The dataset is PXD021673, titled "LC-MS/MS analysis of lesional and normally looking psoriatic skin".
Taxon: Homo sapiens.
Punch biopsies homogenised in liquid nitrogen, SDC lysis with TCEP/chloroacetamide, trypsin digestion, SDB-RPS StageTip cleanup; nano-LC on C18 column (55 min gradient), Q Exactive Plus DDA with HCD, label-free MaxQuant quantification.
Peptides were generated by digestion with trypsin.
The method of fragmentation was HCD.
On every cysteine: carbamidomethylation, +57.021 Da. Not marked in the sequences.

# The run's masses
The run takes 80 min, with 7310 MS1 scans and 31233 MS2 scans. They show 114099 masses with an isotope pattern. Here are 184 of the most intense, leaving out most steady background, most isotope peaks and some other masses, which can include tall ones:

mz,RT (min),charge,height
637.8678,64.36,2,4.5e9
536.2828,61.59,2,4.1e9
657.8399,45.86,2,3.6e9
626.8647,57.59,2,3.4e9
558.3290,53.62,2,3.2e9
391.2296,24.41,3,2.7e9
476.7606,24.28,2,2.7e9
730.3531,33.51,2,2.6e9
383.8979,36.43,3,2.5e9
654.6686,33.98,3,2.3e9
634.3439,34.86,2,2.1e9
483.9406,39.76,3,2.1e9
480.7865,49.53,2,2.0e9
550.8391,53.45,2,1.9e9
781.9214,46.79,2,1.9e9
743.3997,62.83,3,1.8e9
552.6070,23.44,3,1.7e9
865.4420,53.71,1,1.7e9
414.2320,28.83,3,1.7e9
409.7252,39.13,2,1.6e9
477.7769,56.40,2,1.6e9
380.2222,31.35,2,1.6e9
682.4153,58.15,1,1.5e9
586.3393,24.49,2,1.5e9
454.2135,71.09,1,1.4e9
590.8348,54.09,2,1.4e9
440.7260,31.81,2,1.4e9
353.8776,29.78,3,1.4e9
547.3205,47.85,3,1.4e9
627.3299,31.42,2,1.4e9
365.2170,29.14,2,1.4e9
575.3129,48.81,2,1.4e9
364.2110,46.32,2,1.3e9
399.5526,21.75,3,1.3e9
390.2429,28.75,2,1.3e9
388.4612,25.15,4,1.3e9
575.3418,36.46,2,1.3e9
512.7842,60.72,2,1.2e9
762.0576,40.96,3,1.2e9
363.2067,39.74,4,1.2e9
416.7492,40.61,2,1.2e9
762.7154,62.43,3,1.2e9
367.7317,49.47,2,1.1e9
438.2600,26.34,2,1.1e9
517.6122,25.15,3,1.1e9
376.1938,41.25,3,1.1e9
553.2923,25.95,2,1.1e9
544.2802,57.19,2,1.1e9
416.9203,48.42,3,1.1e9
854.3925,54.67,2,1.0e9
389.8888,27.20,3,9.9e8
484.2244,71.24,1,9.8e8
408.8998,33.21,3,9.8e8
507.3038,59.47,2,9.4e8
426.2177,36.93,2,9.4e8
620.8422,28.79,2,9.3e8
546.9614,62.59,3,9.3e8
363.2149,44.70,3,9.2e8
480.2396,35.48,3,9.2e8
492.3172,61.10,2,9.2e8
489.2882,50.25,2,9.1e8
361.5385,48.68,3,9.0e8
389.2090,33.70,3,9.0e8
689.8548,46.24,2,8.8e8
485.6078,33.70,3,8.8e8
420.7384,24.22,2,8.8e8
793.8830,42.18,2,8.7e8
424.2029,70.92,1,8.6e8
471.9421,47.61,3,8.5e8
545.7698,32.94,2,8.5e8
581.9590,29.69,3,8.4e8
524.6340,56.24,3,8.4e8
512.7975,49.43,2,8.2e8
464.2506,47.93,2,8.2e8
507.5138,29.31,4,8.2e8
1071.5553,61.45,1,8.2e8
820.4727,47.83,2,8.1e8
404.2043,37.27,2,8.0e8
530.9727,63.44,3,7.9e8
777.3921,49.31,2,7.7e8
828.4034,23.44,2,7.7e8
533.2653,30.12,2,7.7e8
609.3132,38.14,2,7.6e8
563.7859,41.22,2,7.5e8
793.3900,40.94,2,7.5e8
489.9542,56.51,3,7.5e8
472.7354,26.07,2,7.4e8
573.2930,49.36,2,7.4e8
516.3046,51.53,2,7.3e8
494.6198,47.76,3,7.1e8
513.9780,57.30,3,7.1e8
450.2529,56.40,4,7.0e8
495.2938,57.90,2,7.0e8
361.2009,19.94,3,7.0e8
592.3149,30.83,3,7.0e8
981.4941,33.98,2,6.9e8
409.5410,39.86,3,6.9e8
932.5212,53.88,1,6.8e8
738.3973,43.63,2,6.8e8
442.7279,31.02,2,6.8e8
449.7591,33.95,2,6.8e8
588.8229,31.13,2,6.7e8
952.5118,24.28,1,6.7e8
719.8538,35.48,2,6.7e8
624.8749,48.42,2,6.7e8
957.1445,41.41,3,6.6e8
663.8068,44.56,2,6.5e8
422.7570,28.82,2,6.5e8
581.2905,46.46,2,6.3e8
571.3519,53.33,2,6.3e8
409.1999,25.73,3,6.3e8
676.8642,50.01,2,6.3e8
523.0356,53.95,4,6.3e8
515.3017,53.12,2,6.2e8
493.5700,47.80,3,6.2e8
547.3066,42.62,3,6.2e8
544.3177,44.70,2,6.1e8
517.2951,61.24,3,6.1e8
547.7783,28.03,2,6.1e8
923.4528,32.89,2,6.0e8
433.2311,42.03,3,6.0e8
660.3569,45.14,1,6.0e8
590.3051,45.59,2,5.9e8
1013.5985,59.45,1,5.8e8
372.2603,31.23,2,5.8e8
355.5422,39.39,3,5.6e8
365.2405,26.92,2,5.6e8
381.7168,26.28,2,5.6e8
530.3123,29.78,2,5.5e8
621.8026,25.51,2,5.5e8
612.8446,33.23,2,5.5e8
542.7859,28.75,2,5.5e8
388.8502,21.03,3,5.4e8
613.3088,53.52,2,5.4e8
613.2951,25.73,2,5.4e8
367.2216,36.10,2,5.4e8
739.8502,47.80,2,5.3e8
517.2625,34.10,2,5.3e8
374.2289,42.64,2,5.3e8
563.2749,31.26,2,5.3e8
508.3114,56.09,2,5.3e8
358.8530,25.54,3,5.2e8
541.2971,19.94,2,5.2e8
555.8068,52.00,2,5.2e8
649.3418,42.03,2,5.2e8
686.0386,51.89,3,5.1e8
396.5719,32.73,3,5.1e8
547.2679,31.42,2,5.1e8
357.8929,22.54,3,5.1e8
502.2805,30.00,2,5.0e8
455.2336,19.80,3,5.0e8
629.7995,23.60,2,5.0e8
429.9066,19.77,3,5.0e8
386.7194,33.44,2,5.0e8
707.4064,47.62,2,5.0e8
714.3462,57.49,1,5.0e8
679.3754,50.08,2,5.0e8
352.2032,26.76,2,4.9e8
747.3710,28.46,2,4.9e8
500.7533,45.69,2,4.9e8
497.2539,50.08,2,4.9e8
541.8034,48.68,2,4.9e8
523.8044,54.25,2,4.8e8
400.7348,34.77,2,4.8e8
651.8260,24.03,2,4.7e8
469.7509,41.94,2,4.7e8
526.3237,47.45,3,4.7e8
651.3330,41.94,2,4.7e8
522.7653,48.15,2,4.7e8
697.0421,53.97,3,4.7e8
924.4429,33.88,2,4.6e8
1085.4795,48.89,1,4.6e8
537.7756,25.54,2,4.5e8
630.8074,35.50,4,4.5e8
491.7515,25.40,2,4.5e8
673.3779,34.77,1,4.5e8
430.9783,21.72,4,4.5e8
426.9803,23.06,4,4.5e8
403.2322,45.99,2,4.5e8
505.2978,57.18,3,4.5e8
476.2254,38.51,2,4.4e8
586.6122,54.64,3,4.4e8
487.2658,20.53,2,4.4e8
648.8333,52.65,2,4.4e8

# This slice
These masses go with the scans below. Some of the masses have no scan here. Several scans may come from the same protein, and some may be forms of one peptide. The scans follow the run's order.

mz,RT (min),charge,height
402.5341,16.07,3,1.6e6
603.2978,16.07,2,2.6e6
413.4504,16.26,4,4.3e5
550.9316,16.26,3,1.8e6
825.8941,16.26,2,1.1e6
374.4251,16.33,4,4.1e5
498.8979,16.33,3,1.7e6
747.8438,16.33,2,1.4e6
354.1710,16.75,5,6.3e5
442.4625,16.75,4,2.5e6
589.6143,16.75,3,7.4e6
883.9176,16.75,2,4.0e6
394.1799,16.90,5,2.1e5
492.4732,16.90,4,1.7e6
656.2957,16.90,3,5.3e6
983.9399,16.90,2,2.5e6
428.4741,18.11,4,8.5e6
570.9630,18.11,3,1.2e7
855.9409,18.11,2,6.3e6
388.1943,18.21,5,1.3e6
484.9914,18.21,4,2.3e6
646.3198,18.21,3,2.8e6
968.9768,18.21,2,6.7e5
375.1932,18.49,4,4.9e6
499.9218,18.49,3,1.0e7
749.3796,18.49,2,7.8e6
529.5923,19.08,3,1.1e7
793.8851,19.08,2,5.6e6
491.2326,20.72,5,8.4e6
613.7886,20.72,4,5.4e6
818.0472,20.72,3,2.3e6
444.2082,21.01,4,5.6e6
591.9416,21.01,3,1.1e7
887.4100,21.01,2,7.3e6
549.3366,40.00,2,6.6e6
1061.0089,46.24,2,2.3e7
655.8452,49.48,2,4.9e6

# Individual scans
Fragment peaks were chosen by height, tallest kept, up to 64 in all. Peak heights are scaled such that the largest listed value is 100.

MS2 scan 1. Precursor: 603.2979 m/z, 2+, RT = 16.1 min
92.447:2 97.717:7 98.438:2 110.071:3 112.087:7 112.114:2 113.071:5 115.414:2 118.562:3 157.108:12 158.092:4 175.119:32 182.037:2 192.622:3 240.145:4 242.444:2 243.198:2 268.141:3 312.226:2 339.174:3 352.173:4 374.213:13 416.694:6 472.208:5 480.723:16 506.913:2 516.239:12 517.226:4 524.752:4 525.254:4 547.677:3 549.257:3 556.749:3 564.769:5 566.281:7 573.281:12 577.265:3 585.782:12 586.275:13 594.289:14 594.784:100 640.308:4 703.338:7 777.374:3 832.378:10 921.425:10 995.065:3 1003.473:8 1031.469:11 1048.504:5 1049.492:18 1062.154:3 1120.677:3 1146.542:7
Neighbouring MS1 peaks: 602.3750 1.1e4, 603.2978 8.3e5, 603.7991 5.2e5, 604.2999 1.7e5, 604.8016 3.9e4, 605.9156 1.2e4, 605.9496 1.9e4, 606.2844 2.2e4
Fragment matches: y1 (175.119), y3 (374.213), y5 (640.308), y6 (777.374), y8 (921.425), y9 (1049.492), y9²⁺ (525.254), b5 (566.281), b6 (703.338), b6²⁺ (352.173), b7 (832.378), b7²⁺ (416.694), b8²⁺ (480.723), b9 (1031.469), b9²⁺ (516.239), y1-H2O (157.108), y1-NH3 (158.092), b2-NH3 (268.141), b5-NH3 (549.257), b8-NH3²⁺ (472.208), p-H2O²⁺ (594.289), p-NH3²⁺ (594.784), imm(H) (110.071), imm(R-NH3) (112.087)
Match: RQGSHHEQAR - 99%
From: Filaggrin (FLG, P20930)

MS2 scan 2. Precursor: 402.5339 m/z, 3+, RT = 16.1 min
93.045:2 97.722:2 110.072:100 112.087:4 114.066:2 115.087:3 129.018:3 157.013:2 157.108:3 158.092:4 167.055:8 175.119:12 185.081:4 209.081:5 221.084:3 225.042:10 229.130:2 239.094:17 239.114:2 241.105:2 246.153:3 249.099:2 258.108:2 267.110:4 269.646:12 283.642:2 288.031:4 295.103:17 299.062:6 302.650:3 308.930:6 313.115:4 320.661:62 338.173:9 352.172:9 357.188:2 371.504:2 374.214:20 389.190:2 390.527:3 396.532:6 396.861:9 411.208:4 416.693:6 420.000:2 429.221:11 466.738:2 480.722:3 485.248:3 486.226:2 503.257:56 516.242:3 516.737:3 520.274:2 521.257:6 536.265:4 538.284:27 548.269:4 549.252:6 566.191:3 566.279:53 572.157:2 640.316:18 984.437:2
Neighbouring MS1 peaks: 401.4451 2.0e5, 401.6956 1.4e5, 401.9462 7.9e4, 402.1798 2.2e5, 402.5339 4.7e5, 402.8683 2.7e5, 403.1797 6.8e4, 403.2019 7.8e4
Same neutral mass as scan 1, at another charge and at about the same time. The peaks in common include scan 1's b5, b6²⁺, b7²⁺, b8²⁺, b9²⁺, y1, y3 and y5.
Fragment matches: y1 (175.119), y2 (246.153), y3 (374.214), y4 (503.257), y5 (640.316), y5²⁺ (320.661), y6²⁺ (389.190), b4 (429.221), b5 (566.279), b5²⁺ (283.642), b6²⁺ (352.172), b7²⁺ (416.693), b8²⁺ (480.722), b9²⁺ (516.242), y1-H2O (157.108), y1-NH3 (158.092), y2-NH3 (229.130), y3-NH3 (357.188), y4-H2O (485.248), y4-NH3 (486.226), y9-NH3²⁺ (516.737), b4-H2O (411.208), b5-H2O (548.269), b5-NH3 (549.252), a5 (538.284), p-H2O³⁺ (396.532), p-NH3³⁺ (396.861), int HE-CO (239.114), int HE-H2O (249.099), int EQ (258.108), int HE (267.110), imm(H) (110.072), imm(R-NH3) (112.087)
Match: RQGSHHEQAR - 99%
From: Filaggrin (FLG, P20930)

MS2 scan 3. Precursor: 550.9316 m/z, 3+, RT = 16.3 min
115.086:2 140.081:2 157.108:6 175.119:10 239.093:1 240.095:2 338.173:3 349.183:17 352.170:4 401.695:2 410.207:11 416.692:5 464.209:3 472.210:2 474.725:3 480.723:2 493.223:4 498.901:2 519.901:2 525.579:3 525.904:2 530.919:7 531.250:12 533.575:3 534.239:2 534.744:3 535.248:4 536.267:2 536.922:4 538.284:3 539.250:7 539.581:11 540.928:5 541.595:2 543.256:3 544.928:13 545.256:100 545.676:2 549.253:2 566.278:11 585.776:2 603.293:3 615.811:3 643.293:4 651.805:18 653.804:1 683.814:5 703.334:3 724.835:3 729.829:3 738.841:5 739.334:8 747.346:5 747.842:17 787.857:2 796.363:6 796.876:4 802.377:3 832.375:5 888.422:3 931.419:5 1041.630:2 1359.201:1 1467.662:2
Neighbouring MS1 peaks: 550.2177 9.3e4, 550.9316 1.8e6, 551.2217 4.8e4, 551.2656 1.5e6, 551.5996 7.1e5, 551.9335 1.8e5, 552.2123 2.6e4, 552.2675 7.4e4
Compared with scan 1, the neutral mass is about 445.19 Da heavier. Recurring here: that scan's b5, b6, b6²⁺, b7, b7²⁺, b8²⁺ and y1. Shifted by that mass, divided by the ion's charge: scan 1's b9²⁺ to 738.841 (b13²⁺ here), y9²⁺ to 747.842 (y13²⁺ here).
Fragment matches: y1 (175.119), y3 (349.183), y4 (464.209), y7²⁺ (410.207), y8²⁺ (474.725), y9²⁺ (543.256), y12²⁺ (683.814), y13²⁺ (747.842), b5 (566.278), b6 (703.334), b6²⁺ (352.170), b7 (832.375), b7²⁺ (416.692), b8²⁺ (480.723), b11²⁺ (651.805), b13²⁺ (738.841), y1-H2O (157.108), y7-NH3 (802.377), y7-NH3²⁺ (401.695), y8-NH3 (931.419), y9-NH3²⁺ (534.744), y13-NH3²⁺ (739.334), b5-NH3 (549.253), b8-NH3²⁺ (472.210), b10-NH3²⁺ (585.776), b11-NH3²⁺ (643.293), b13-H2O²⁺ (729.829), a5 (538.284), p-H2O³⁺ (544.928), p-NH3³⁺ (545.256), y9-NH3²⁺ 13C (535.248)
Match: RQGSHHEQARDSSR - 99%
From: Filaggrin (FLG, P20930)

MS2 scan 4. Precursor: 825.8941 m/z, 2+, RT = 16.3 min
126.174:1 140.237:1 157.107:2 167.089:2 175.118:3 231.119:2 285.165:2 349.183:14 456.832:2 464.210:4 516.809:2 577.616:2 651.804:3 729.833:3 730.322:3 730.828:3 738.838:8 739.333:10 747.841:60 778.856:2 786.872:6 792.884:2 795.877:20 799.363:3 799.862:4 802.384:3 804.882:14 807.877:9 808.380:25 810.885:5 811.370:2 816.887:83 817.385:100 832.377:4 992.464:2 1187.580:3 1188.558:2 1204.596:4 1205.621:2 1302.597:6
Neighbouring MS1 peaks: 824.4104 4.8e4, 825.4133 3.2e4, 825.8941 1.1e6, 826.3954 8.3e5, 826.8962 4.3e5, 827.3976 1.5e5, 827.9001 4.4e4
The same neutral mass as scan 3, in a different charge state and at about the same time. Shared peaks include scan 3's b7, b11²⁺, b13²⁺, y1, y3, y4 and y13²⁺.
Fragment matches: y1 (175.118), y3 (349.183), y4 (464.210), y13²⁺ (747.841), b2 (285.165), b7 (832.377), b10 (1187.580), b11 (1302.597), b11²⁺ (651.804), b13²⁺ (738.838), y1-H2O (157.107), y7-NH3 (802.384), y13-NH3²⁺ (739.333), b13-H2O²⁺ (729.833), b13-NH3²⁺ (730.322), p-H2O²⁺ (816.887), p-NH3²⁺ (817.385), b13-NH3²⁺ 13C (730.828)
Match: RQGSHHEQARDSSR - 90%
From: Filaggrin (FLG, P20930)

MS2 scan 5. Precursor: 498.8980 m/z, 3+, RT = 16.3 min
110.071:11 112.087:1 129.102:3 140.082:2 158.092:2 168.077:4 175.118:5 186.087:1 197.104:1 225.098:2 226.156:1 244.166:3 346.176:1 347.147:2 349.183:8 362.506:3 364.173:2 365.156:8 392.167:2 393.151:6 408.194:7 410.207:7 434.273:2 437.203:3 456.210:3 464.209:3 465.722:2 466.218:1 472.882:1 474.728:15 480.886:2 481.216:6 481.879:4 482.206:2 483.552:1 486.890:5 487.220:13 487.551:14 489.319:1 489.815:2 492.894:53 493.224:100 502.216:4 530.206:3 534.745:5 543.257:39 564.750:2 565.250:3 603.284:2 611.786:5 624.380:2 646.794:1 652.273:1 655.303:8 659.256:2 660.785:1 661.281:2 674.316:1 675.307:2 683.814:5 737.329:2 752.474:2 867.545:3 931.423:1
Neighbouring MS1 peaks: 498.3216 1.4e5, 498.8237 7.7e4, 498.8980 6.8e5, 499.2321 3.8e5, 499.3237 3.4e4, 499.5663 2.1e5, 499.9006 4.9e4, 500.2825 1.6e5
Relative to scan 3, this peptide measures about 156.10 Da lighter. Recurring here: scan 3's y1, y3, y4, y7²⁺, y8²⁺, y9²⁺ and y12²⁺. Shifted by that mass, divided by the ion's charge: that scan's b13²⁺ to 660.785 (b12²⁺ here).
Fragment matches: y1 (175.118), y3 (349.183), y4 (464.209), y6²⁺ (346.176), y7²⁺ (410.207), y8²⁺ (474.728), y9²⁺ (543.257), y10²⁺ (611.786), y10³⁺ (408.194), y11²⁺ (655.303), y11³⁺ (437.203), y12²⁺ (683.814), y12³⁺ (456.210), b2 (186.087), b12²⁺ (660.785), y5-NH3 (603.284), y6-NH3 (674.316), y8-NH3 (931.423), y8-H2O²⁺ (465.722), y8-NH3²⁺ (466.218), y9-NH3²⁺ (534.745), y11-NH3²⁺ (646.794), y12-NH3²⁺ (675.307), b2-H2O (168.077), b4-H2O (392.167), b4-NH3 (393.151), b5-NH3 (530.206), b6-NH3 (659.256), b10-H2O²⁺ (564.750), b12-NH3²⁺ (652.273), a2 (158.092), p-H2O³⁺ (492.894), p-NH3³⁺ (493.224), int SH-CO (197.104), int SH (225.098), imm(H) (110.071), imm(R-NH3) (112.087), b10-H2O²⁺ 13C (565.250), b12²⁺ 13C (661.281)
Match: QGSHHEQARDSSR - 99%
From: Filaggrin (FLG, P20930)

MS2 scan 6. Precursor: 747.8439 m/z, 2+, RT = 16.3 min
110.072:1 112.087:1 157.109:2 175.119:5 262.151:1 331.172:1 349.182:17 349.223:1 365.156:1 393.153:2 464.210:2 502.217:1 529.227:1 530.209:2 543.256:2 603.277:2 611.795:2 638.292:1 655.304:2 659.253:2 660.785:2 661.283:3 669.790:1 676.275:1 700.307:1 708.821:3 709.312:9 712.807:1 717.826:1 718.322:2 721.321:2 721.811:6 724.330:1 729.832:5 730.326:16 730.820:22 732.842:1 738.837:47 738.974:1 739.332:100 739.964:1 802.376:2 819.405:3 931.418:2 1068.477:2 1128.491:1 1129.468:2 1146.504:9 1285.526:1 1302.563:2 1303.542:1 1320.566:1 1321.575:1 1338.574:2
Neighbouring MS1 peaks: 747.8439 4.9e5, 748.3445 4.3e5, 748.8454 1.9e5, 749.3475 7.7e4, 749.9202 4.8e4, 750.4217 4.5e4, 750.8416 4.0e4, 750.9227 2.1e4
The same neutral mass as scan 5, in a different charge state and at about the same time. The peaks in common include that scan's b12²⁺, y1, y3, y4, y9²⁺ and y11²⁺.
Fragment matches: y1 (175.119), y2 (262.151), y3 (349.182), y4 (464.210), y7 (819.405), y9²⁺ (543.256), y11²⁺ (655.304), b6 (676.275), b10 (1146.504), b12 (1320.566), b12²⁺ (660.785), y1-H2O (157.109), y3-H2O (331.172), y7-NH3 (802.376), y8-NH3 (931.418), y9-NH3 (1068.477), b4-NH3 (393.153), b5-H2O (529.227), b5-NH3 (530.209), b6-NH3 (659.253), b10-H2O (1128.491), b10-NH3 (1129.468), b12-H2O (1302.563), b12-NH3 (1303.542), p-H2O²⁺ (738.837), p-NH3²⁺ (739.332), imm(H) (110.072), imm(R-NH3) (112.087), b12²⁺ 13C (661.283), b12 13C (1321.575)
Match: QGSHHEQARDSSR - 99%
From: Filaggrin (FLG, P20930)

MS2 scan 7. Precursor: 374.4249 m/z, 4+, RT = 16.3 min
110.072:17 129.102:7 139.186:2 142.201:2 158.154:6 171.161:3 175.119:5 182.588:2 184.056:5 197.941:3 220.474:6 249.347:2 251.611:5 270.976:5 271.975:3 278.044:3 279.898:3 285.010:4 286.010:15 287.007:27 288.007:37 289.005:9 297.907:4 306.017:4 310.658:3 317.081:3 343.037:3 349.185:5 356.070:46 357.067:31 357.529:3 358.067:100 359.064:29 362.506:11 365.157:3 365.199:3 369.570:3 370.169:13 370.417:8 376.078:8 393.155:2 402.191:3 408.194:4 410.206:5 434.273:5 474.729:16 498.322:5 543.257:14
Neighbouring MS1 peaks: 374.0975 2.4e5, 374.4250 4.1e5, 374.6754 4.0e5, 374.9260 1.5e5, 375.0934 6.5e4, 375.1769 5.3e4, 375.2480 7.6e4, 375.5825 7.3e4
The same neutral mass as scan 5, in a different charge state and at about the same time. Shared peaks include that scan's y1, y3, y7²⁺, y8²⁺, y9²⁺ and y10³⁺.
Fragment matches: y1 (175.119), y3 (349.185), y5²⁺ (310.658), y7²⁺ (410.206), y8²⁺ (474.729), y9²⁺ (543.257), y9³⁺ (362.506), y10³⁺ (408.194), b4-NH3 (393.155), p-NH3⁴⁺ (370.169), imm(H) (110.072), p-NH3⁴⁺ 13C (370.417)
Match: QGSHHEQARDSSR - 99%
From: Filaggrin (FLG, P20930)

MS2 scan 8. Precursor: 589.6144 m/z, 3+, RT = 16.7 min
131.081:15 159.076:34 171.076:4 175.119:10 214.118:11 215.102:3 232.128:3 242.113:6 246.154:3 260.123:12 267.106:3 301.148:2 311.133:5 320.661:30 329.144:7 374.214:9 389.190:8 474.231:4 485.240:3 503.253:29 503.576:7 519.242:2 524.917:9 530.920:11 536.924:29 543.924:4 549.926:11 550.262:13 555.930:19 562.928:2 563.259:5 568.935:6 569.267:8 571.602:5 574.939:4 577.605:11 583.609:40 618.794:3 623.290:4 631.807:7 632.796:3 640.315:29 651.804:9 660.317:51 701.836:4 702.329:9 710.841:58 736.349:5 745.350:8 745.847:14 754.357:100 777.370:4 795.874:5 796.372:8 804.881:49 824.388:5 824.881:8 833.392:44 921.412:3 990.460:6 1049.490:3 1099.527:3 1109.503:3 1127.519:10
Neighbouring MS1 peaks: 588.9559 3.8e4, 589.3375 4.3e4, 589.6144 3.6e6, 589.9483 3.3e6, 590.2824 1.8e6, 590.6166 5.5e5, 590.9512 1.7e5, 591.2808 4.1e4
Against scan 1, this peptide measures about 561.24 Da heavier. Shared peaks include that scan's y1, y3, y5, y6 and y9. Shifted by that mass, divided by the ion's charge: scan 1's b5 to 1127.519 (b12 here), b6²⁺ to 632.796 (b13²⁺ here).
Fragment matches: y1 (175.119), y2 (246.154), y3 (374.214), y4 (503.253), y5 (640.315), y5²⁺ (320.661), y6 (777.370), y6²⁺ (389.190), y9 (1049.490), y11²⁺ (631.807), y12²⁺ (660.317), y13²⁺ (710.841), y14²⁺ (754.357), y15²⁺ (804.881), y15³⁺ (536.924), y16²⁺ (833.392), y16³⁺ (555.930), b2 (159.076), b3 (260.123), b11 (990.460), b12 (1127.519), b13²⁺ (632.796), y5-NH3 (623.290), y12-NH3²⁺ (651.804), y13-H2O²⁺ (701.836), y13-NH3²⁺ (702.329), y14-H2O²⁺ (745.350), y14-NH3²⁺ (745.847), y15-H2O²⁺ (795.874), y15-NH3²⁺ (796.372), y16-H2O²⁺ (824.388), y16-NH3²⁺ (824.881), b3-H2O (242.113), b4-H2O (329.144), b12-H2O (1109.503), a2 (131.081), a3 (232.128), a12 (1099.527), p-H2O³⁺ (583.609), int HE (267.106)
Match: TGTSTGGRQGSHHEQAR - 99%
From: Filaggrin (FLG, P20930)

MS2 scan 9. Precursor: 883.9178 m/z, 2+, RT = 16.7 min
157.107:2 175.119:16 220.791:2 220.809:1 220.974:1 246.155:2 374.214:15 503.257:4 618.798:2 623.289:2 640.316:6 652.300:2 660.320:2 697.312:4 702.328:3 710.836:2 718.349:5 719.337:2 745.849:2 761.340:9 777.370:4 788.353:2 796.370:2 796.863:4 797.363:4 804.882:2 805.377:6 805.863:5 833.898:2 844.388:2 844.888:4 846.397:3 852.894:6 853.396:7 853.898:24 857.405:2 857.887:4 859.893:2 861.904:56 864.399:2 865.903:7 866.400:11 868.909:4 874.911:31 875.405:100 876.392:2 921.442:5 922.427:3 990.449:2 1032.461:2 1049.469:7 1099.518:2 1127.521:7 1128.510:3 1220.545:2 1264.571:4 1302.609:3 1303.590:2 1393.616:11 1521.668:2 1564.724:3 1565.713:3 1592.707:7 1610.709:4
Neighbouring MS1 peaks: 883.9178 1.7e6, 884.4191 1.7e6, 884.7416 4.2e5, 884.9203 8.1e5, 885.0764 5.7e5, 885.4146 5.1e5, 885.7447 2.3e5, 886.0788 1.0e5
The same neutral mass as scan 8, in a different charge state and at about the same time. The peaks in common include that scan's y3, y4, y5, y6, y9, y12²⁺, y13²⁺ and y15²⁺.
Fragment matches: y1 (175.119), y2 (246.155), y3 (374.214), y4 (503.257), y5 (640.316), y6 (777.370), y7 (864.399), y8 (921.442), y9 (1049.469), y12²⁺ (660.320), y13²⁺ (710.836), y15²⁺ (804.882), b8 (718.349), b9 (846.397), b11 (990.449), b12 (1127.521), b13 (1264.571), b14 (1393.616), b14²⁺ (697.312), b15 (1521.668), b15²⁺ (761.340), b16 (1592.707), b16²⁺ (796.863), y1-H2O (157.107), y5-NH3 (623.289), y9-NH3 (1032.461), y12-NH3 (1302.609), y13-NH3²⁺ (702.328), y14-NH3²⁺ (745.849), y15-NH3²⁺ (796.370), b16-NH3²⁺ (788.353), a12 (1099.518), a16 (1564.724), p-H2O²⁺ (874.911), p-NH3²⁺ (875.405), b16²⁺ 13C (797.363)
Match: TGTSTGGRQGSHHEQAR - 99%
From: Filaggrin (FLG, P20930)

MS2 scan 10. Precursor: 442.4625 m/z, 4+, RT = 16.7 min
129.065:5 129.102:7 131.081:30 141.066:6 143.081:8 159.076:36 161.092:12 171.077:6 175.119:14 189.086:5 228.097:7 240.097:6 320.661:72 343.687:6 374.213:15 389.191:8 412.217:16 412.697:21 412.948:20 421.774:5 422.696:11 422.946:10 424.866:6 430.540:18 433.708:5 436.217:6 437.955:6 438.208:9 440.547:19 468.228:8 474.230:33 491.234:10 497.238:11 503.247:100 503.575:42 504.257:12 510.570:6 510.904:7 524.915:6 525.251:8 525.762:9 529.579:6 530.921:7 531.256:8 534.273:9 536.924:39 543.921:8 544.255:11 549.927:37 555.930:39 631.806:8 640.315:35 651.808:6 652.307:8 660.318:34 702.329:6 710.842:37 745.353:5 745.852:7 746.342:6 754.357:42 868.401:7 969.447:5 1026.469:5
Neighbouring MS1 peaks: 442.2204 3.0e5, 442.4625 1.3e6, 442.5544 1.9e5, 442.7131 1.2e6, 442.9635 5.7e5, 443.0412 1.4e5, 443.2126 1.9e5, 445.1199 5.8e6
Same neutral mass as scan 9, at another charge and at about the same time. Shared peaks include that scan's y1, y3, y5, y12²⁺ and y13²⁺.
Fragment matches: y1 (175.119), y3 (374.213), y5 (640.315), y5²⁺ (320.661), y6²⁺ (389.191), y9²⁺ (525.251), y11²⁺ (631.806), y12²⁺ (660.318), y12³⁺ (440.547), y13²⁺ (710.842), y13³⁺ (474.230), y14²⁺ (754.357), y15³⁺ (536.924), y16³⁺ (555.930), b2 (159.076), y12-NH3²⁺ (651.808), y13-NH3²⁺ (702.329), y14-H2O²⁺ (745.353), b2-H2O (141.066), a2 (131.081), p-H2O⁴⁺ (437.955), p-NH3⁴⁺ (438.208), int TS-CO (161.092), int TS-H2O (171.077), int TS (189.086), y12-NH3²⁺ 13C (652.307), y14-H2O²⁺ 13C (745.852)
Match: TGTSTGGRQGSHHEQAR - 99%
From: Filaggrin (FLG, P20930)

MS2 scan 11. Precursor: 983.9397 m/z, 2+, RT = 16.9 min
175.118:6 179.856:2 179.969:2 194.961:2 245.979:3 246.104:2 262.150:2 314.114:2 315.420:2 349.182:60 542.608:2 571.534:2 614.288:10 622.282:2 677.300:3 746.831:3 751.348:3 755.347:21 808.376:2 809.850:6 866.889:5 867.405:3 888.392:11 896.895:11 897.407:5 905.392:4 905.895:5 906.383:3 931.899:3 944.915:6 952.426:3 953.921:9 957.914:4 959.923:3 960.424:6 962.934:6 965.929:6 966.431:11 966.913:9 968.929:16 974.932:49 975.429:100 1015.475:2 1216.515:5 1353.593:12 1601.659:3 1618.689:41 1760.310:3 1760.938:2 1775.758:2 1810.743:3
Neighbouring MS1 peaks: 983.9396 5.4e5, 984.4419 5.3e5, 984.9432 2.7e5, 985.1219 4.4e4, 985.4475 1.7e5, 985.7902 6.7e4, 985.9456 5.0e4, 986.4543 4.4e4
Fragment matches: y1 (175.118), y2 (262.150), y3 (349.182), y6 (622.282), y9 (1015.475), y12 (1216.515), y13 (1353.593), y13²⁺ (677.300), y14²⁺ (755.347), b6 (614.288), b7 (751.348), b8 (808.376), b10 (952.426), b16 (1618.689), b16²⁺ (809.850), b18²⁺ (896.895), y14-NH3²⁺ (746.831), y17-NH3²⁺ (888.392), y18-NH3²⁺ (931.899), b16-NH3 (1601.659), b18-NH3 (1775.758), p-H2O²⁺ (974.932), p-NH3²⁺ (975.429)
Match: SSPGERHGSGHQQSADSSR - 99%
From: Filaggrin (FLG, P20930)

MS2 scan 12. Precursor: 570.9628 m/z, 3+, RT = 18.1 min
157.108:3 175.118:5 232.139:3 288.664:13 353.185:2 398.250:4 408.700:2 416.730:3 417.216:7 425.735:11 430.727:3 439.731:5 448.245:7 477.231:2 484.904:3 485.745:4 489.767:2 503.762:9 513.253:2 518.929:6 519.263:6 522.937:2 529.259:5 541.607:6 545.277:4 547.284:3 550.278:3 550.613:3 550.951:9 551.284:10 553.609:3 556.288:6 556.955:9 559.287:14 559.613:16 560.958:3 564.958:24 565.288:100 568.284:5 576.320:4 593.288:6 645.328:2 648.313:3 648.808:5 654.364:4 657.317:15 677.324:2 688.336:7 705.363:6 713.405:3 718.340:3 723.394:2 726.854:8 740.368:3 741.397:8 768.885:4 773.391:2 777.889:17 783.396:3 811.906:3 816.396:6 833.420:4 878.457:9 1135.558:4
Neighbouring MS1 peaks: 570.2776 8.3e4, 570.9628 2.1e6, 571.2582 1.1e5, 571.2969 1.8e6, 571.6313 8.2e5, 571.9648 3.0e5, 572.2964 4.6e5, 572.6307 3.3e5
Fragment matches: y1 (175.118), y2 (232.139), y5 (576.320), y5²⁺ (288.664), y6 (705.363), y6²⁺ (353.185), y7 (833.420), y7²⁺ (417.216), y8²⁺ (485.745), y9²⁺ (529.259), y10²⁺ (593.288), y11²⁺ (657.317), y14³⁺ (547.284), b4 (398.250), b6 (654.364), b7 (741.397), b8 (878.457), b8²⁺ (439.731), b9²⁺ (503.762), b10 (1135.558), b10²⁺ (568.284), b13²⁺ (740.368), b14²⁺ (768.885), y1-H2O (157.108), y6-NH3 (688.336), y7-NH3 (816.396), y7-NH3²⁺ (408.700), y8-NH3²⁺ (477.231), y11-H2O²⁺ (648.313), y11-NH3²⁺ (648.808), y12-NH3²⁺ (726.854), y13-NH3²⁺ (783.396), y14-NH3²⁺ (811.906), b7-H2O (723.394), b8-H2O²⁺ (430.727), a7 (713.405), p-H2O³⁺ (564.958), p-NH3³⁺ (565.288)
Match: AGLRQQSHQESTRGR - 99%
From: Filaggrin (FLG, P20930)

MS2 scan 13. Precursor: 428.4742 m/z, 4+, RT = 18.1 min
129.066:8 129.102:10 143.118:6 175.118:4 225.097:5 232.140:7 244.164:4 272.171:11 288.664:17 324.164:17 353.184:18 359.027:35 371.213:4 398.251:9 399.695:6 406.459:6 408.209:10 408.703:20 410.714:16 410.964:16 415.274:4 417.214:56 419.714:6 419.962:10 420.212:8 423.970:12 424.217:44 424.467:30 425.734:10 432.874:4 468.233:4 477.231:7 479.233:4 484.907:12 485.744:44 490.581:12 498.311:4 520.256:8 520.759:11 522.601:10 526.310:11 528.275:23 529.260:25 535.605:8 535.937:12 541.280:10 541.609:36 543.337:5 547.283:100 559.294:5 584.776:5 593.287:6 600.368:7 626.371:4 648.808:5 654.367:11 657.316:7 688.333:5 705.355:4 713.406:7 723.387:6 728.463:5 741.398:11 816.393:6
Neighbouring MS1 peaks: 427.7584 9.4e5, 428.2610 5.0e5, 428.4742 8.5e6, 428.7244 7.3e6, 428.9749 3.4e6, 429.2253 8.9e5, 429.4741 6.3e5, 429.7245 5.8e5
Same neutral mass as scan 12, at another charge and at about the same time. Recurring here: scan 12's y5²⁺, y6²⁺, y7²⁺, y8²⁺, y9²⁺, y10²⁺, y11²⁺ and y14³⁺.
Fragment matches: y1 (175.118), y2 (232.140), y5²⁺ (288.664), y6²⁺ (353.184), y7²⁺ (417.214), y8²⁺ (485.744), y8³⁺ (324.164), y9²⁺ (529.260), y10²⁺ (593.287), y11²⁺ (657.316), y12³⁺ (490.581), y13³⁺ (528.275), y14³⁺ (547.283), y14⁴⁺ (410.714), b2 (129.066), b4 (398.251), b5 (526.310), b6 (654.367), b7 (741.398), y3-NH3 (371.213), y5-NH3 (559.294), y6-NH3 (688.333), y7-NH3 (816.393), y7-NH3²⁺ (408.703), y8-NH3²⁺ (477.231), y9-H2O²⁺ (520.256), y10-NH3²⁺ (584.776), y11-NH3²⁺ (648.808), b7-H2O (723.387), a5 (498.311), a6 (626.371), a7 (713.406), p-H2O⁴⁺ (423.970), p-NH3⁴⁺ (424.217), int SH (225.097), y14⁴⁺ 13C (410.964), p-NH3⁴⁺ 13C (424.467)
Match: AGLRQQSHQESTRGR - 99%
From: Filaggrin (FLG, P20930)

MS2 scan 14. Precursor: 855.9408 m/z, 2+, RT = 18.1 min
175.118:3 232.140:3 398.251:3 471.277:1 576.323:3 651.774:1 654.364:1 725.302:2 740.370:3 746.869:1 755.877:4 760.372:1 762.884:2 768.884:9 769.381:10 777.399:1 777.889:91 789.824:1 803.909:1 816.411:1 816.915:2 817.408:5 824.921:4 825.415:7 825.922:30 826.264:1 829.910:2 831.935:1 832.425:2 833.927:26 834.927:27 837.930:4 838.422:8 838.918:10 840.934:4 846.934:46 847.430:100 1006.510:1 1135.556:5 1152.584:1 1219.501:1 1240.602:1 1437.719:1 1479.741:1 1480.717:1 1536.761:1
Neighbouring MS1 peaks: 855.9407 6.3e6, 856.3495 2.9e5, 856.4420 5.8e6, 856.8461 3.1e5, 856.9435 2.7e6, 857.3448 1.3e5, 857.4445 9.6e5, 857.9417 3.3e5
Same neutral mass as scan 12, at another charge and at about the same time. Shared peaks include scan 12's b4, b6, b10, b13²⁺, b14²⁺, y1, y2 and y5.
Fragment matches: y1 (175.118), y2 (232.140), y5 (576.323), b4 (398.251), b6 (654.364), b9 (1006.510), b10 (1135.556), b13 (1479.741), b13²⁺ (740.370), b14 (1536.761), b14²⁺ (768.884), y4-H2O (471.277), b14-NH3²⁺ (760.372), p-H2O²⁺ (846.934), p-NH3²⁺ (847.430), b14²⁺ 13C (769.381)
Match: AGLRQQSHQESTRGR - 90%
From: Filaggrin (FLG, P20930)

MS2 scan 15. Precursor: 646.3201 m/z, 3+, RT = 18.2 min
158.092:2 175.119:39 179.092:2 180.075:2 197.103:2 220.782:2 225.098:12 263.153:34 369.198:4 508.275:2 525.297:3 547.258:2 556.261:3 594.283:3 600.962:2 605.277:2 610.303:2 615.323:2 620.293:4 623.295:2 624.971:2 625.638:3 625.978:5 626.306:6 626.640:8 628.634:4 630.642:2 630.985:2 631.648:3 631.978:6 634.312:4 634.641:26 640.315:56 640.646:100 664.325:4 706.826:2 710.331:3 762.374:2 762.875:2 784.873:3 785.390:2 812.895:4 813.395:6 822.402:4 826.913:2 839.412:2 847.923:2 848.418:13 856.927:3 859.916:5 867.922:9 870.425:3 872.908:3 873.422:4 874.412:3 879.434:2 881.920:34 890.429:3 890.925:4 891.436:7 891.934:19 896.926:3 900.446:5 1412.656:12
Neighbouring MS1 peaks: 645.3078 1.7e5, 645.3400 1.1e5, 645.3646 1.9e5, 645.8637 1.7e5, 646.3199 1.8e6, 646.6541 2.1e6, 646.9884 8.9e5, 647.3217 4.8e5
Fragment matches: y1 (175.119), y3 (369.198), y4 (525.297), y4²⁺ (263.153), y5 (640.315), y13²⁺ (664.325), y17²⁺ (856.927), y18²⁺ (900.446), b2 (225.098), b6 (610.303), b12²⁺ (556.261), b15 (1412.656), b15²⁺ (706.826), b16²⁺ (784.873), b17²⁺ (813.395), b18²⁺ (881.920), y1-NH3 (158.092), y4-NH3 (508.275), y5-NH3 (623.295), y6-NH3 (710.331), y15-NH3²⁺ (762.374), y16-NH3²⁺ (812.895), y17-H2O²⁺ (847.923), y18-H2O²⁺ (891.436), y18-NH3²⁺ (891.934), b9-H2O (848.418), b12-H2O²⁺ (547.258), b18-H2O²⁺ (872.908), a2 (197.103), p-NH3³⁺ (640.646), y15-NH3²⁺ 13C (762.875)
Match: HSATGRGQASSAVSDRGHR - 99%
From: Filaggrin (FLG, P20930)

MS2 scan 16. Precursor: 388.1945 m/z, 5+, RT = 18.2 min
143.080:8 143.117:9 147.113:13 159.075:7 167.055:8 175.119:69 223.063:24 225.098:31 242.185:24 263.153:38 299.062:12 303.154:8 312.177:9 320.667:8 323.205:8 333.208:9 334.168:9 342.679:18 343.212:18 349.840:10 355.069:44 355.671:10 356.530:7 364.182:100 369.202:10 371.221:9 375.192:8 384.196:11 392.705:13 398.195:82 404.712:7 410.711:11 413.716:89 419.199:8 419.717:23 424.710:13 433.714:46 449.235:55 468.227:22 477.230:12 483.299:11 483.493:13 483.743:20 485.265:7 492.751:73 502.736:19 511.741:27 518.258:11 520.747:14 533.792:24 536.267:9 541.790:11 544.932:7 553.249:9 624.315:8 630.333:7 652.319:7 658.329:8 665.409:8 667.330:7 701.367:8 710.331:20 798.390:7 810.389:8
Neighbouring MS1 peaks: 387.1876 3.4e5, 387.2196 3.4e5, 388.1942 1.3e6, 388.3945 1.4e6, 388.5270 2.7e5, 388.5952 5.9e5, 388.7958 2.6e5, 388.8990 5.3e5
Same neutral mass as scan 15, in a different charge state and at about the same time. The peaks in common include scan 15's b2, y1, y3 and y4²⁺.
Fragment matches: y1 (175.119), y2 (312.177), y3 (369.202), y4²⁺ (263.153), y5²⁺ (320.667), y6²⁺ (364.182), y7²⁺ (413.716), y8²⁺ (449.235), y9²⁺ (492.751), y10²⁺ (536.267), b2 (225.098), b7 (667.330), b7²⁺ (334.168), b8²⁺ (398.195), b9²⁺ (433.714), b10²⁺ (477.230), b11²⁺ (520.747), y6-NH3 (710.331), y6-NH3²⁺ (355.671), y7-H2O²⁺ (404.712), y9-H2O²⁺ (483.743), b9-H2O²⁺ (424.710), b10-H2O²⁺ (468.227), b11-H2O²⁺ (511.741), int SA (159.075)
Match: HSATGRGQASSAVSDRGHR - 99%
From: Filaggrin (FLG, P20930)

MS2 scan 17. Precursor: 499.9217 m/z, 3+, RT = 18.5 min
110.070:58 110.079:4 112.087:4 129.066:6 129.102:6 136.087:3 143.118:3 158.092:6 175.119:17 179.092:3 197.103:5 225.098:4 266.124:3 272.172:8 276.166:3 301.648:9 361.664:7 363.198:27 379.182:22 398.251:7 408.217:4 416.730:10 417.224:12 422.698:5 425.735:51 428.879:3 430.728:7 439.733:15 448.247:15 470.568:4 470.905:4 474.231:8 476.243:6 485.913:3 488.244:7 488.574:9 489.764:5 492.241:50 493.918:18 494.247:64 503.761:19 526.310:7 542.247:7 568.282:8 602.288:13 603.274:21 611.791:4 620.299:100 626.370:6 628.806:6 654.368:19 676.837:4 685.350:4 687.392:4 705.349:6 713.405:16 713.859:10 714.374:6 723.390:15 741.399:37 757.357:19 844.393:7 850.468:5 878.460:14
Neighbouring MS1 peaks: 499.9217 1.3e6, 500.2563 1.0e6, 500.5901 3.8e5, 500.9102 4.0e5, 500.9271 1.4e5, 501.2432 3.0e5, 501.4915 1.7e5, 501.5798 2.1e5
Relative to scan 12, this peptide measures about 213.12 Da lighter. Shared peaks include that scan's b4, b6, b7, b8, b8²⁺, b9²⁺, b10²⁺ and y1. Moved by the same mass, divided by the ion's charge: that scan's y5 to 363.198 (y3 here), y6 to 492.241 (y4 here), y7 to 620.299 (y5 here), y8²⁺ to 379.182 (y6²⁺ here), y9²⁺ to 422.698 (y7²⁺ here).
Fragment matches: y1 (175.119), y2 (276.166), y3 (363.198), y4 (492.241), y5 (620.299), y6 (757.357), y6²⁺ (379.182), y7 (844.393), y7²⁺ (422.698), y10²⁺ (628.806), y11²⁺ (685.350), y12²⁺ (713.859), y12³⁺ (476.243), b2 (129.066), b4 (398.251), b5 (526.310), b6 (654.368), b7 (741.399), b8 (878.460), b8²⁺ (439.733), b9²⁺ (503.761), b10²⁺ (568.282), y1-NH3 (158.092), y4-H2O (474.231), y5-H2O (602.288), y5-NH3 (603.274), y5-H2O²⁺ (301.648), y9-NH3²⁺ (542.247), y11-NH3²⁺ (676.837), y12-NH3²⁺ (705.349), b7-H2O (723.390), b8-H2O²⁺ (430.728), a6 (626.370), a7 (713.405), a8 (850.468), p-H2O³⁺ (493.918), p-NH3³⁺ (494.247), int SH-CO (197.103), int SH (225.098), int HQ (266.124), imm(H) (110.070), imm(R-NH3) (112.087)
Match: AGLRQQSHQESTR - 99%
From: Filaggrin (FLG, P20930)

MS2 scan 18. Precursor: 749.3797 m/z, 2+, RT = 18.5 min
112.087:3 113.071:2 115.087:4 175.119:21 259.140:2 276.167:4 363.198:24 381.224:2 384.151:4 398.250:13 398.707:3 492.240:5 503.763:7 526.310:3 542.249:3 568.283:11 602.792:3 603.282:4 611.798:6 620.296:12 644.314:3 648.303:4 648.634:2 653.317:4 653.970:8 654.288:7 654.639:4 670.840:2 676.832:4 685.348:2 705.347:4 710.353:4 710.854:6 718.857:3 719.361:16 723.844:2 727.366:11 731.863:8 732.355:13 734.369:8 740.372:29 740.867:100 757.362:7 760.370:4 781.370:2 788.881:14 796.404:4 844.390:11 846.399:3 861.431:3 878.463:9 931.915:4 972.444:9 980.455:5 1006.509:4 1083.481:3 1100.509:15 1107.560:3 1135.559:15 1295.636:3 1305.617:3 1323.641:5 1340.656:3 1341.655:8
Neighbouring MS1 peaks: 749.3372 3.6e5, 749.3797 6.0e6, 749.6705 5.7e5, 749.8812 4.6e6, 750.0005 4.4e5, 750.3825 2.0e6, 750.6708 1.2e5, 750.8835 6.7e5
Same neutral mass as scan 17, in a different charge state and at about the same time. Recurring here: that scan's y1, y2, y3, y4, y5, y6, y7 and y11²⁺.
Fragment matches: y1 (175.119), y2 (276.167), y3 (363.198), y4 (492.240), y5 (620.296), y6 (757.362), y7 (844.390), y8 (972.444), y9 (1100.509), y11²⁺ (685.348), b4 (398.250), b5 (526.310), b8 (878.463), b9 (1006.509), b9²⁺ (503.763), b10 (1135.559), b10²⁺ (568.283), b11²⁺ (611.798), b12 (1323.641), y2-NH3 (259.140), y9-NH3 (1083.481), y9-NH3²⁺ (542.249), y11-NH3²⁺ (676.832), y12-NH3²⁺ (705.347), b4-NH3 (381.224), b8-NH3 (861.431), b11-H2O²⁺ (602.792), b12-H2O (1305.617), b12-H2O²⁺ (653.317), a10 (1107.560), a12 (1295.636), p-H2O²⁺ (740.372), p-NH3²⁺ (740.867), imm(R-NH3) (112.087)
Match: AGLRQQSHQESTR - 99%
From: Filaggrin (FLG, P20930)

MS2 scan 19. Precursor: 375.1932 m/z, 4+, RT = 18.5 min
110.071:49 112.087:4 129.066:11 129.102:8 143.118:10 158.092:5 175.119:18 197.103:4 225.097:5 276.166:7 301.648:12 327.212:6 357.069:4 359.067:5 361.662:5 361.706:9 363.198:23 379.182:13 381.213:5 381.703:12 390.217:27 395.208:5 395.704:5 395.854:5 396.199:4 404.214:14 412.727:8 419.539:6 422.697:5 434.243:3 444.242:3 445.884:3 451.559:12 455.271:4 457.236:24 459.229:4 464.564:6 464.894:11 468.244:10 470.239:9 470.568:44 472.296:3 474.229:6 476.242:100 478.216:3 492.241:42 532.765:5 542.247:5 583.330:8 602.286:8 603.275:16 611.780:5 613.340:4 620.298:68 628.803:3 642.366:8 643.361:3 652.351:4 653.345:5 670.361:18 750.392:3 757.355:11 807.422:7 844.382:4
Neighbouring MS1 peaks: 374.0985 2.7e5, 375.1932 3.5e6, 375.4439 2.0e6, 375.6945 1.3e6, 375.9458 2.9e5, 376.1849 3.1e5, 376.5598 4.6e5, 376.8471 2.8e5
The same neutral mass as scan 17, in a different charge state and at about the same time. Shared peaks include scan 17's y4, y5, y6, y6²⁺, y7, y7²⁺, y10²⁺ and y12³⁺.
Fragment matches: y1 (175.119), y2 (276.166), y3 (363.198), y4 (492.241), y5 (620.298), y6 (757.355), y6²⁺ (379.182), y7 (844.382), y7²⁺ (422.697), y10²⁺ (628.803), y10³⁺ (419.539), y11³⁺ (457.236), y12³⁺ (476.242), b2 (129.066), y1-NH3 (158.092), y4-H2O (474.229), y5-H2O (602.286), y5-NH3 (603.275), y5-H2O²⁺ (301.648), y8-NH3²⁺ (478.216), y9-NH3²⁺ (542.247), int SH-CO (197.103), int SH (225.097), int GLR (327.212), int GLRQ (455.271), imm(H) (110.071), imm(R-NH3) (112.087)
Match: AGLRQQSHQESTR - 99%
From: Filaggrin (FLG, P20930)

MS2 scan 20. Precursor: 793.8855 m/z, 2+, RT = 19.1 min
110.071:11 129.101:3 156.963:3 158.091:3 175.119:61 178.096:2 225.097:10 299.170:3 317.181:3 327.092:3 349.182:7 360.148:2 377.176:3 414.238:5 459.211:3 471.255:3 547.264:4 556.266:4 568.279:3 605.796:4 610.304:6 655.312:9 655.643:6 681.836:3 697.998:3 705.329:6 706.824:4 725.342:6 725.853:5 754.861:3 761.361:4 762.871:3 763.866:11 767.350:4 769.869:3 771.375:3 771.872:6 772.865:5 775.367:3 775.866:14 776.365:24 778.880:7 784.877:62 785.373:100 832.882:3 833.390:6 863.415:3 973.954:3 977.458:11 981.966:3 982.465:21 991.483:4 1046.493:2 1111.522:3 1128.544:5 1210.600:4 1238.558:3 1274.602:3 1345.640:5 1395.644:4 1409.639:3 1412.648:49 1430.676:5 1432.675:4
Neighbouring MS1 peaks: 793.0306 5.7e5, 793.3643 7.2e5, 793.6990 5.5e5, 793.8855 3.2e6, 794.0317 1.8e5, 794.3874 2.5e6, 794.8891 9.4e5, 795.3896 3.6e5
Relative to scan 15, the neutral mass is about 350.18 Da lighter. Shared peaks include that scan's b2, b6, b12²⁺, b15, b15²⁺ and y1. Shifted by that mass, divided by the ion's charge: that scan's y17²⁺ to 681.836 (y14²⁺ here), y18²⁺ to 725.342 (y15²⁺ here).
Fragment matches: y1 (175.119), y3 (377.176), y10 (977.458), y14²⁺ (681.836), y15²⁺ (725.342), b2 (225.097), b6 (610.304), b12 (1111.522), b12²⁺ (556.266), b13 (1210.600), b13²⁺ (605.796), b15 (1412.648), b15²⁺ (706.824), y1-NH3 (158.091), y3-NH3 (360.148), y4-NH3 (459.211), y13-NH3 (1274.602), y14-NH3 (1345.640), y15-NH3 (1432.675), b12-H2O²⁺ (547.264), p-H2O²⁺ (784.877), p-NH3²⁺ (785.373), imm(H) (110.071)
Match: HSATGRGQASSAVSDR - 90%
From: Filaggrin (FLG, P20930)

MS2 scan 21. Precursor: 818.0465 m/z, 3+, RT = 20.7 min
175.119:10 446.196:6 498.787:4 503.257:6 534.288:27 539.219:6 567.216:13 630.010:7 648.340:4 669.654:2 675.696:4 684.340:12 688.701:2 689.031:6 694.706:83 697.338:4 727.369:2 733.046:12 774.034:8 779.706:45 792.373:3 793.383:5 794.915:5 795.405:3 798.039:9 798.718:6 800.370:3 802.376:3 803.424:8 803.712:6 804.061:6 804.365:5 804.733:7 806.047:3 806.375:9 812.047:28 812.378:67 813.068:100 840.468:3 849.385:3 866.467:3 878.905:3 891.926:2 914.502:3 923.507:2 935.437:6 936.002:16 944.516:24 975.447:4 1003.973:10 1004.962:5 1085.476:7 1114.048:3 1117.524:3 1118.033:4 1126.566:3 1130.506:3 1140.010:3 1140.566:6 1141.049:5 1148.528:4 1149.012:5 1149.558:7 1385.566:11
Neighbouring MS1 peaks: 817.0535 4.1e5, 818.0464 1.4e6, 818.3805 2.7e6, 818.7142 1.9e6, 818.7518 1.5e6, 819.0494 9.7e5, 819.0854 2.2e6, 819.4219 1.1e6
Fragment matches: y1 (175.119), y5 (503.257), y7 (697.338), y10²⁺ (534.288), y13²⁺ (684.340), y17²⁺ (891.926), y18²⁺ (935.437), y19²⁺ (1003.973), y22³⁺ (779.706), b4 (446.196), b13 (1385.566), b18²⁺ (975.447), b22-H2O²⁺ (1130.506), p-H2O³⁺ (812.047), p-NH3³⁺ (812.378)
Match: DSSRHSASQEGQDTIRGHPGSSR - 90%
From: Filaggrin (FLG, P20930)

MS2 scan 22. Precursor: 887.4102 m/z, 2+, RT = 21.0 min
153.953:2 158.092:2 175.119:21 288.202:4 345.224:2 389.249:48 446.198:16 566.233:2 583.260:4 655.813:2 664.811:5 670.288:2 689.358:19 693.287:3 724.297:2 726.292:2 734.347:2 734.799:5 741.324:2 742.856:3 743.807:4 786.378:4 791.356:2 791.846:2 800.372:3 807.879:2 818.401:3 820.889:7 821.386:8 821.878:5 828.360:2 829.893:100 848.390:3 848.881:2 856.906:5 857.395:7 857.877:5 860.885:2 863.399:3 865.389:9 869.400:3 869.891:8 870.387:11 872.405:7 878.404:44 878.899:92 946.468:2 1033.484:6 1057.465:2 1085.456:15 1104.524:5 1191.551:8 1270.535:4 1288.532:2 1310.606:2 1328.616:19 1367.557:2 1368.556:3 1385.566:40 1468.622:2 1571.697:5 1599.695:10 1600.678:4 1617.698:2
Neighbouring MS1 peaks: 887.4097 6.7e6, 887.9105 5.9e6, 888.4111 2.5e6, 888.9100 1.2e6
Relative to scan 21, the neutral mass is about 678.31 Da lighter. Shared peaks include that scan's b4, b13 and y1. Shifted by that mass, divided by the ion's charge: scan 21's y19²⁺ to 664.811 (y12²⁺ here).
Fragment matches: y1 (175.119), y2 (288.202), y3 (389.249), y6 (689.358), y7 (818.401), y9 (1033.484), y10 (1104.524), y11 (1191.551), y12 (1328.616), y12²⁺ (664.811), y13²⁺ (742.856), y14²⁺ (786.378), y15²⁺ (829.893), b4 (446.198), b5 (583.260), b6 (670.288), b7 (741.324), b8 (828.360), b10 (1085.456), b12 (1270.535), b13 (1385.566), b13²⁺ (693.287), b14²⁺ (743.807), b15 (1599.695), y1-NH3 (158.092), y12-H2O (1310.606), y12-H2O²⁺ (655.813), y13-NH3²⁺ (734.347), y15-H2O²⁺ (820.889), y15-NH3²⁺ (821.386), b5-NH3 (566.233), b7-NH3 (724.297), b13-H2O (1367.557), b14-H2O²⁺ (734.799), b15-NH3²⁺ (791.846), a10 (1057.465), a15 (1571.697), p-H2O²⁺ (878.404), p-NH3²⁺ (878.899), b13-H2O 13C (1368.556)
Match: DSSRHSASQEGQDTIR - 99%
From: Filaggrin (FLG, P20930)

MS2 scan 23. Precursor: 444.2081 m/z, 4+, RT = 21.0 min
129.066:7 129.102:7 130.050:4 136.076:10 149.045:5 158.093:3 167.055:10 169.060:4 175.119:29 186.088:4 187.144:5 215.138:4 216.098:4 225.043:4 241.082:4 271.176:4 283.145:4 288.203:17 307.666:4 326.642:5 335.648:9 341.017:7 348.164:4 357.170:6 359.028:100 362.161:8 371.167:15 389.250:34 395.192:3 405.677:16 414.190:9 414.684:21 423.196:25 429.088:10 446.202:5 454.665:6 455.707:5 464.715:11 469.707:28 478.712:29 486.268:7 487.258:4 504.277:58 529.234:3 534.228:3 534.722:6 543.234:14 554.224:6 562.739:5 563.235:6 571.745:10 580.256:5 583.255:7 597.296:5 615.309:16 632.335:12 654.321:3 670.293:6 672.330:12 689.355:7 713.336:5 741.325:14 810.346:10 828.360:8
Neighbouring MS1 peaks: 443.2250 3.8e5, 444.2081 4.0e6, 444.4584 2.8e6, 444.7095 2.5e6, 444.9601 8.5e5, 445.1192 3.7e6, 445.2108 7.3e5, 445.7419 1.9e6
Same neutral mass as scan 22, at another charge and at about the same time. Recurring here: scan 22's b5, b6, b7, b8, y1, y2, y3 and y6.
Fragment matches: y1 (175.119), y2 (288.203), y3 (389.250), y4 (504.277), y5 (632.335), y6 (689.355), b4 (446.202), b5 (583.255), b6 (670.293), b6²⁺ (335.648), b7 (741.325), b7²⁺ (371.167), b8 (828.360), b8²⁺ (414.684), b9²⁺ (478.712), b10²⁺ (543.234), b11²⁺ (571.745), y1-NH3 (158.093), y2-NH3 (271.176), y4-H2O (486.268), y5-NH3 (615.309), y5-H2O²⁺ (307.666), y6-NH3 (672.330), b6-H2O²⁺ (326.642), b7-H2O²⁺ (362.161), b8-H2O (810.346), b8-H2O²⁺ (405.677), b9-H2O²⁺ (469.707), b10-H2O²⁺ (534.228), b10-NH3²⁺ (534.722), b11-H2O²⁺ (562.739), b11-NH3²⁺ (563.235), a7 (713.336), int GQ (186.088), int TI-CO (187.144), int TI (215.138), int SQ (216.098)
Match: DSSRHSASQEGQDTIR - 99%
From: Filaggrin (FLG, P20930)

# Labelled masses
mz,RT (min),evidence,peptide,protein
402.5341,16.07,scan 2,RQGSHHEQAR,FLG
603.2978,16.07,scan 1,RQGSHHEQAR,FLG
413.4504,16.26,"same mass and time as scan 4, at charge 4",RQGSHHEQARDSSR,FLG
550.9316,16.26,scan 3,RQGSHHEQARDSSR,FLG
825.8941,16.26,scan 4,RQGSHHEQARDSSR,FLG
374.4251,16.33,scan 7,QGSHHEQARDSSR,FLG
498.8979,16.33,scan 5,QGSHHEQARDSSR,FLG
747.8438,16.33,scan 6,QGSHHEQARDSSR,FLG
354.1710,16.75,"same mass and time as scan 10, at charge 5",TGTSTGGRQGSHHEQAR,FLG
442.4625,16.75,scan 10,TGTSTGGRQGSHHEQAR,FLG
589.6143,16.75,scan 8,TGTSTGGRQGSHHEQAR,FLG
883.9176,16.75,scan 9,TGTSTGGRQGSHHEQAR,FLG
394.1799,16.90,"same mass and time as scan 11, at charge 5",SSPGERHGSGHQQSADSSR,FLG
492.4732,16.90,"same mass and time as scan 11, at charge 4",SSPGERHGSGHQQSADSSR,FLG
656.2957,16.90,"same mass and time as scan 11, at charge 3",SSPGERHGSGHQQSADSSR,FLG
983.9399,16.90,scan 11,SSPGERHGSGHQQSADSSR,FLG
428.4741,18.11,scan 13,AGLRQQSHQESTRGR,FLG
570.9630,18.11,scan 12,AGLRQQSHQESTRGR,FLG
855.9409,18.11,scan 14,AGLRQQSHQESTRGR,FLG
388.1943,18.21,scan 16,HSATGRGQASSAVSDRGHR,FLG
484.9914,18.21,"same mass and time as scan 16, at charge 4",HSATGRGQASSAVSDRGHR,FLG
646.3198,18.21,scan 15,HSATGRGQASSAVSDRGHR,FLG
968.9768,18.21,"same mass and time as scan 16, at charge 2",HSATGRGQASSAVSDRGHR,FLG
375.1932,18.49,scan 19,AGLRQQSHQESTR,FLG
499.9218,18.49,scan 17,AGLRQQSHQESTR,FLG
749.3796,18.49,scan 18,AGLRQQSHQESTR,FLG
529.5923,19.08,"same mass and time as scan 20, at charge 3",HSATGRGQASSAVSDR,FLG
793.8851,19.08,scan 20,HSATGRGQASSAVSDR,FLG
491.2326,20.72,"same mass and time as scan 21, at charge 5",DSSRHSASQEGQDTIRGHPGSSR,FLG
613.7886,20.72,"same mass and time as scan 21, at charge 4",DSSRHSASQEGQDTIRGHPGSSR,FLG
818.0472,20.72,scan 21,DSSRHSASQEGQDTIRGHPGSSR,FLG
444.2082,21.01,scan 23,DSSRHSASQEGQDTIR,FLG
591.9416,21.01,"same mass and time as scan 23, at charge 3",DSSRHSASQEGQDTIR,FLG
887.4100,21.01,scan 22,DSSRHSASQEGQDTIR,FLG
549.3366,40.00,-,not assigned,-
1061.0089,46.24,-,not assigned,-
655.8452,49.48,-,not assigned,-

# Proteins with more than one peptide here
- Scans 1, 2, 3, 4, 5, 6, 7, 8, 9, 10, 11, 12, 13, 14, 15, 16, 17, 18, 19, 20, 21, 22 and 23: 11 peptides of Filaggrin (FLG, P20930). These scans cover residues 378-415, 443-457 and 485-524 of its 4061 residues.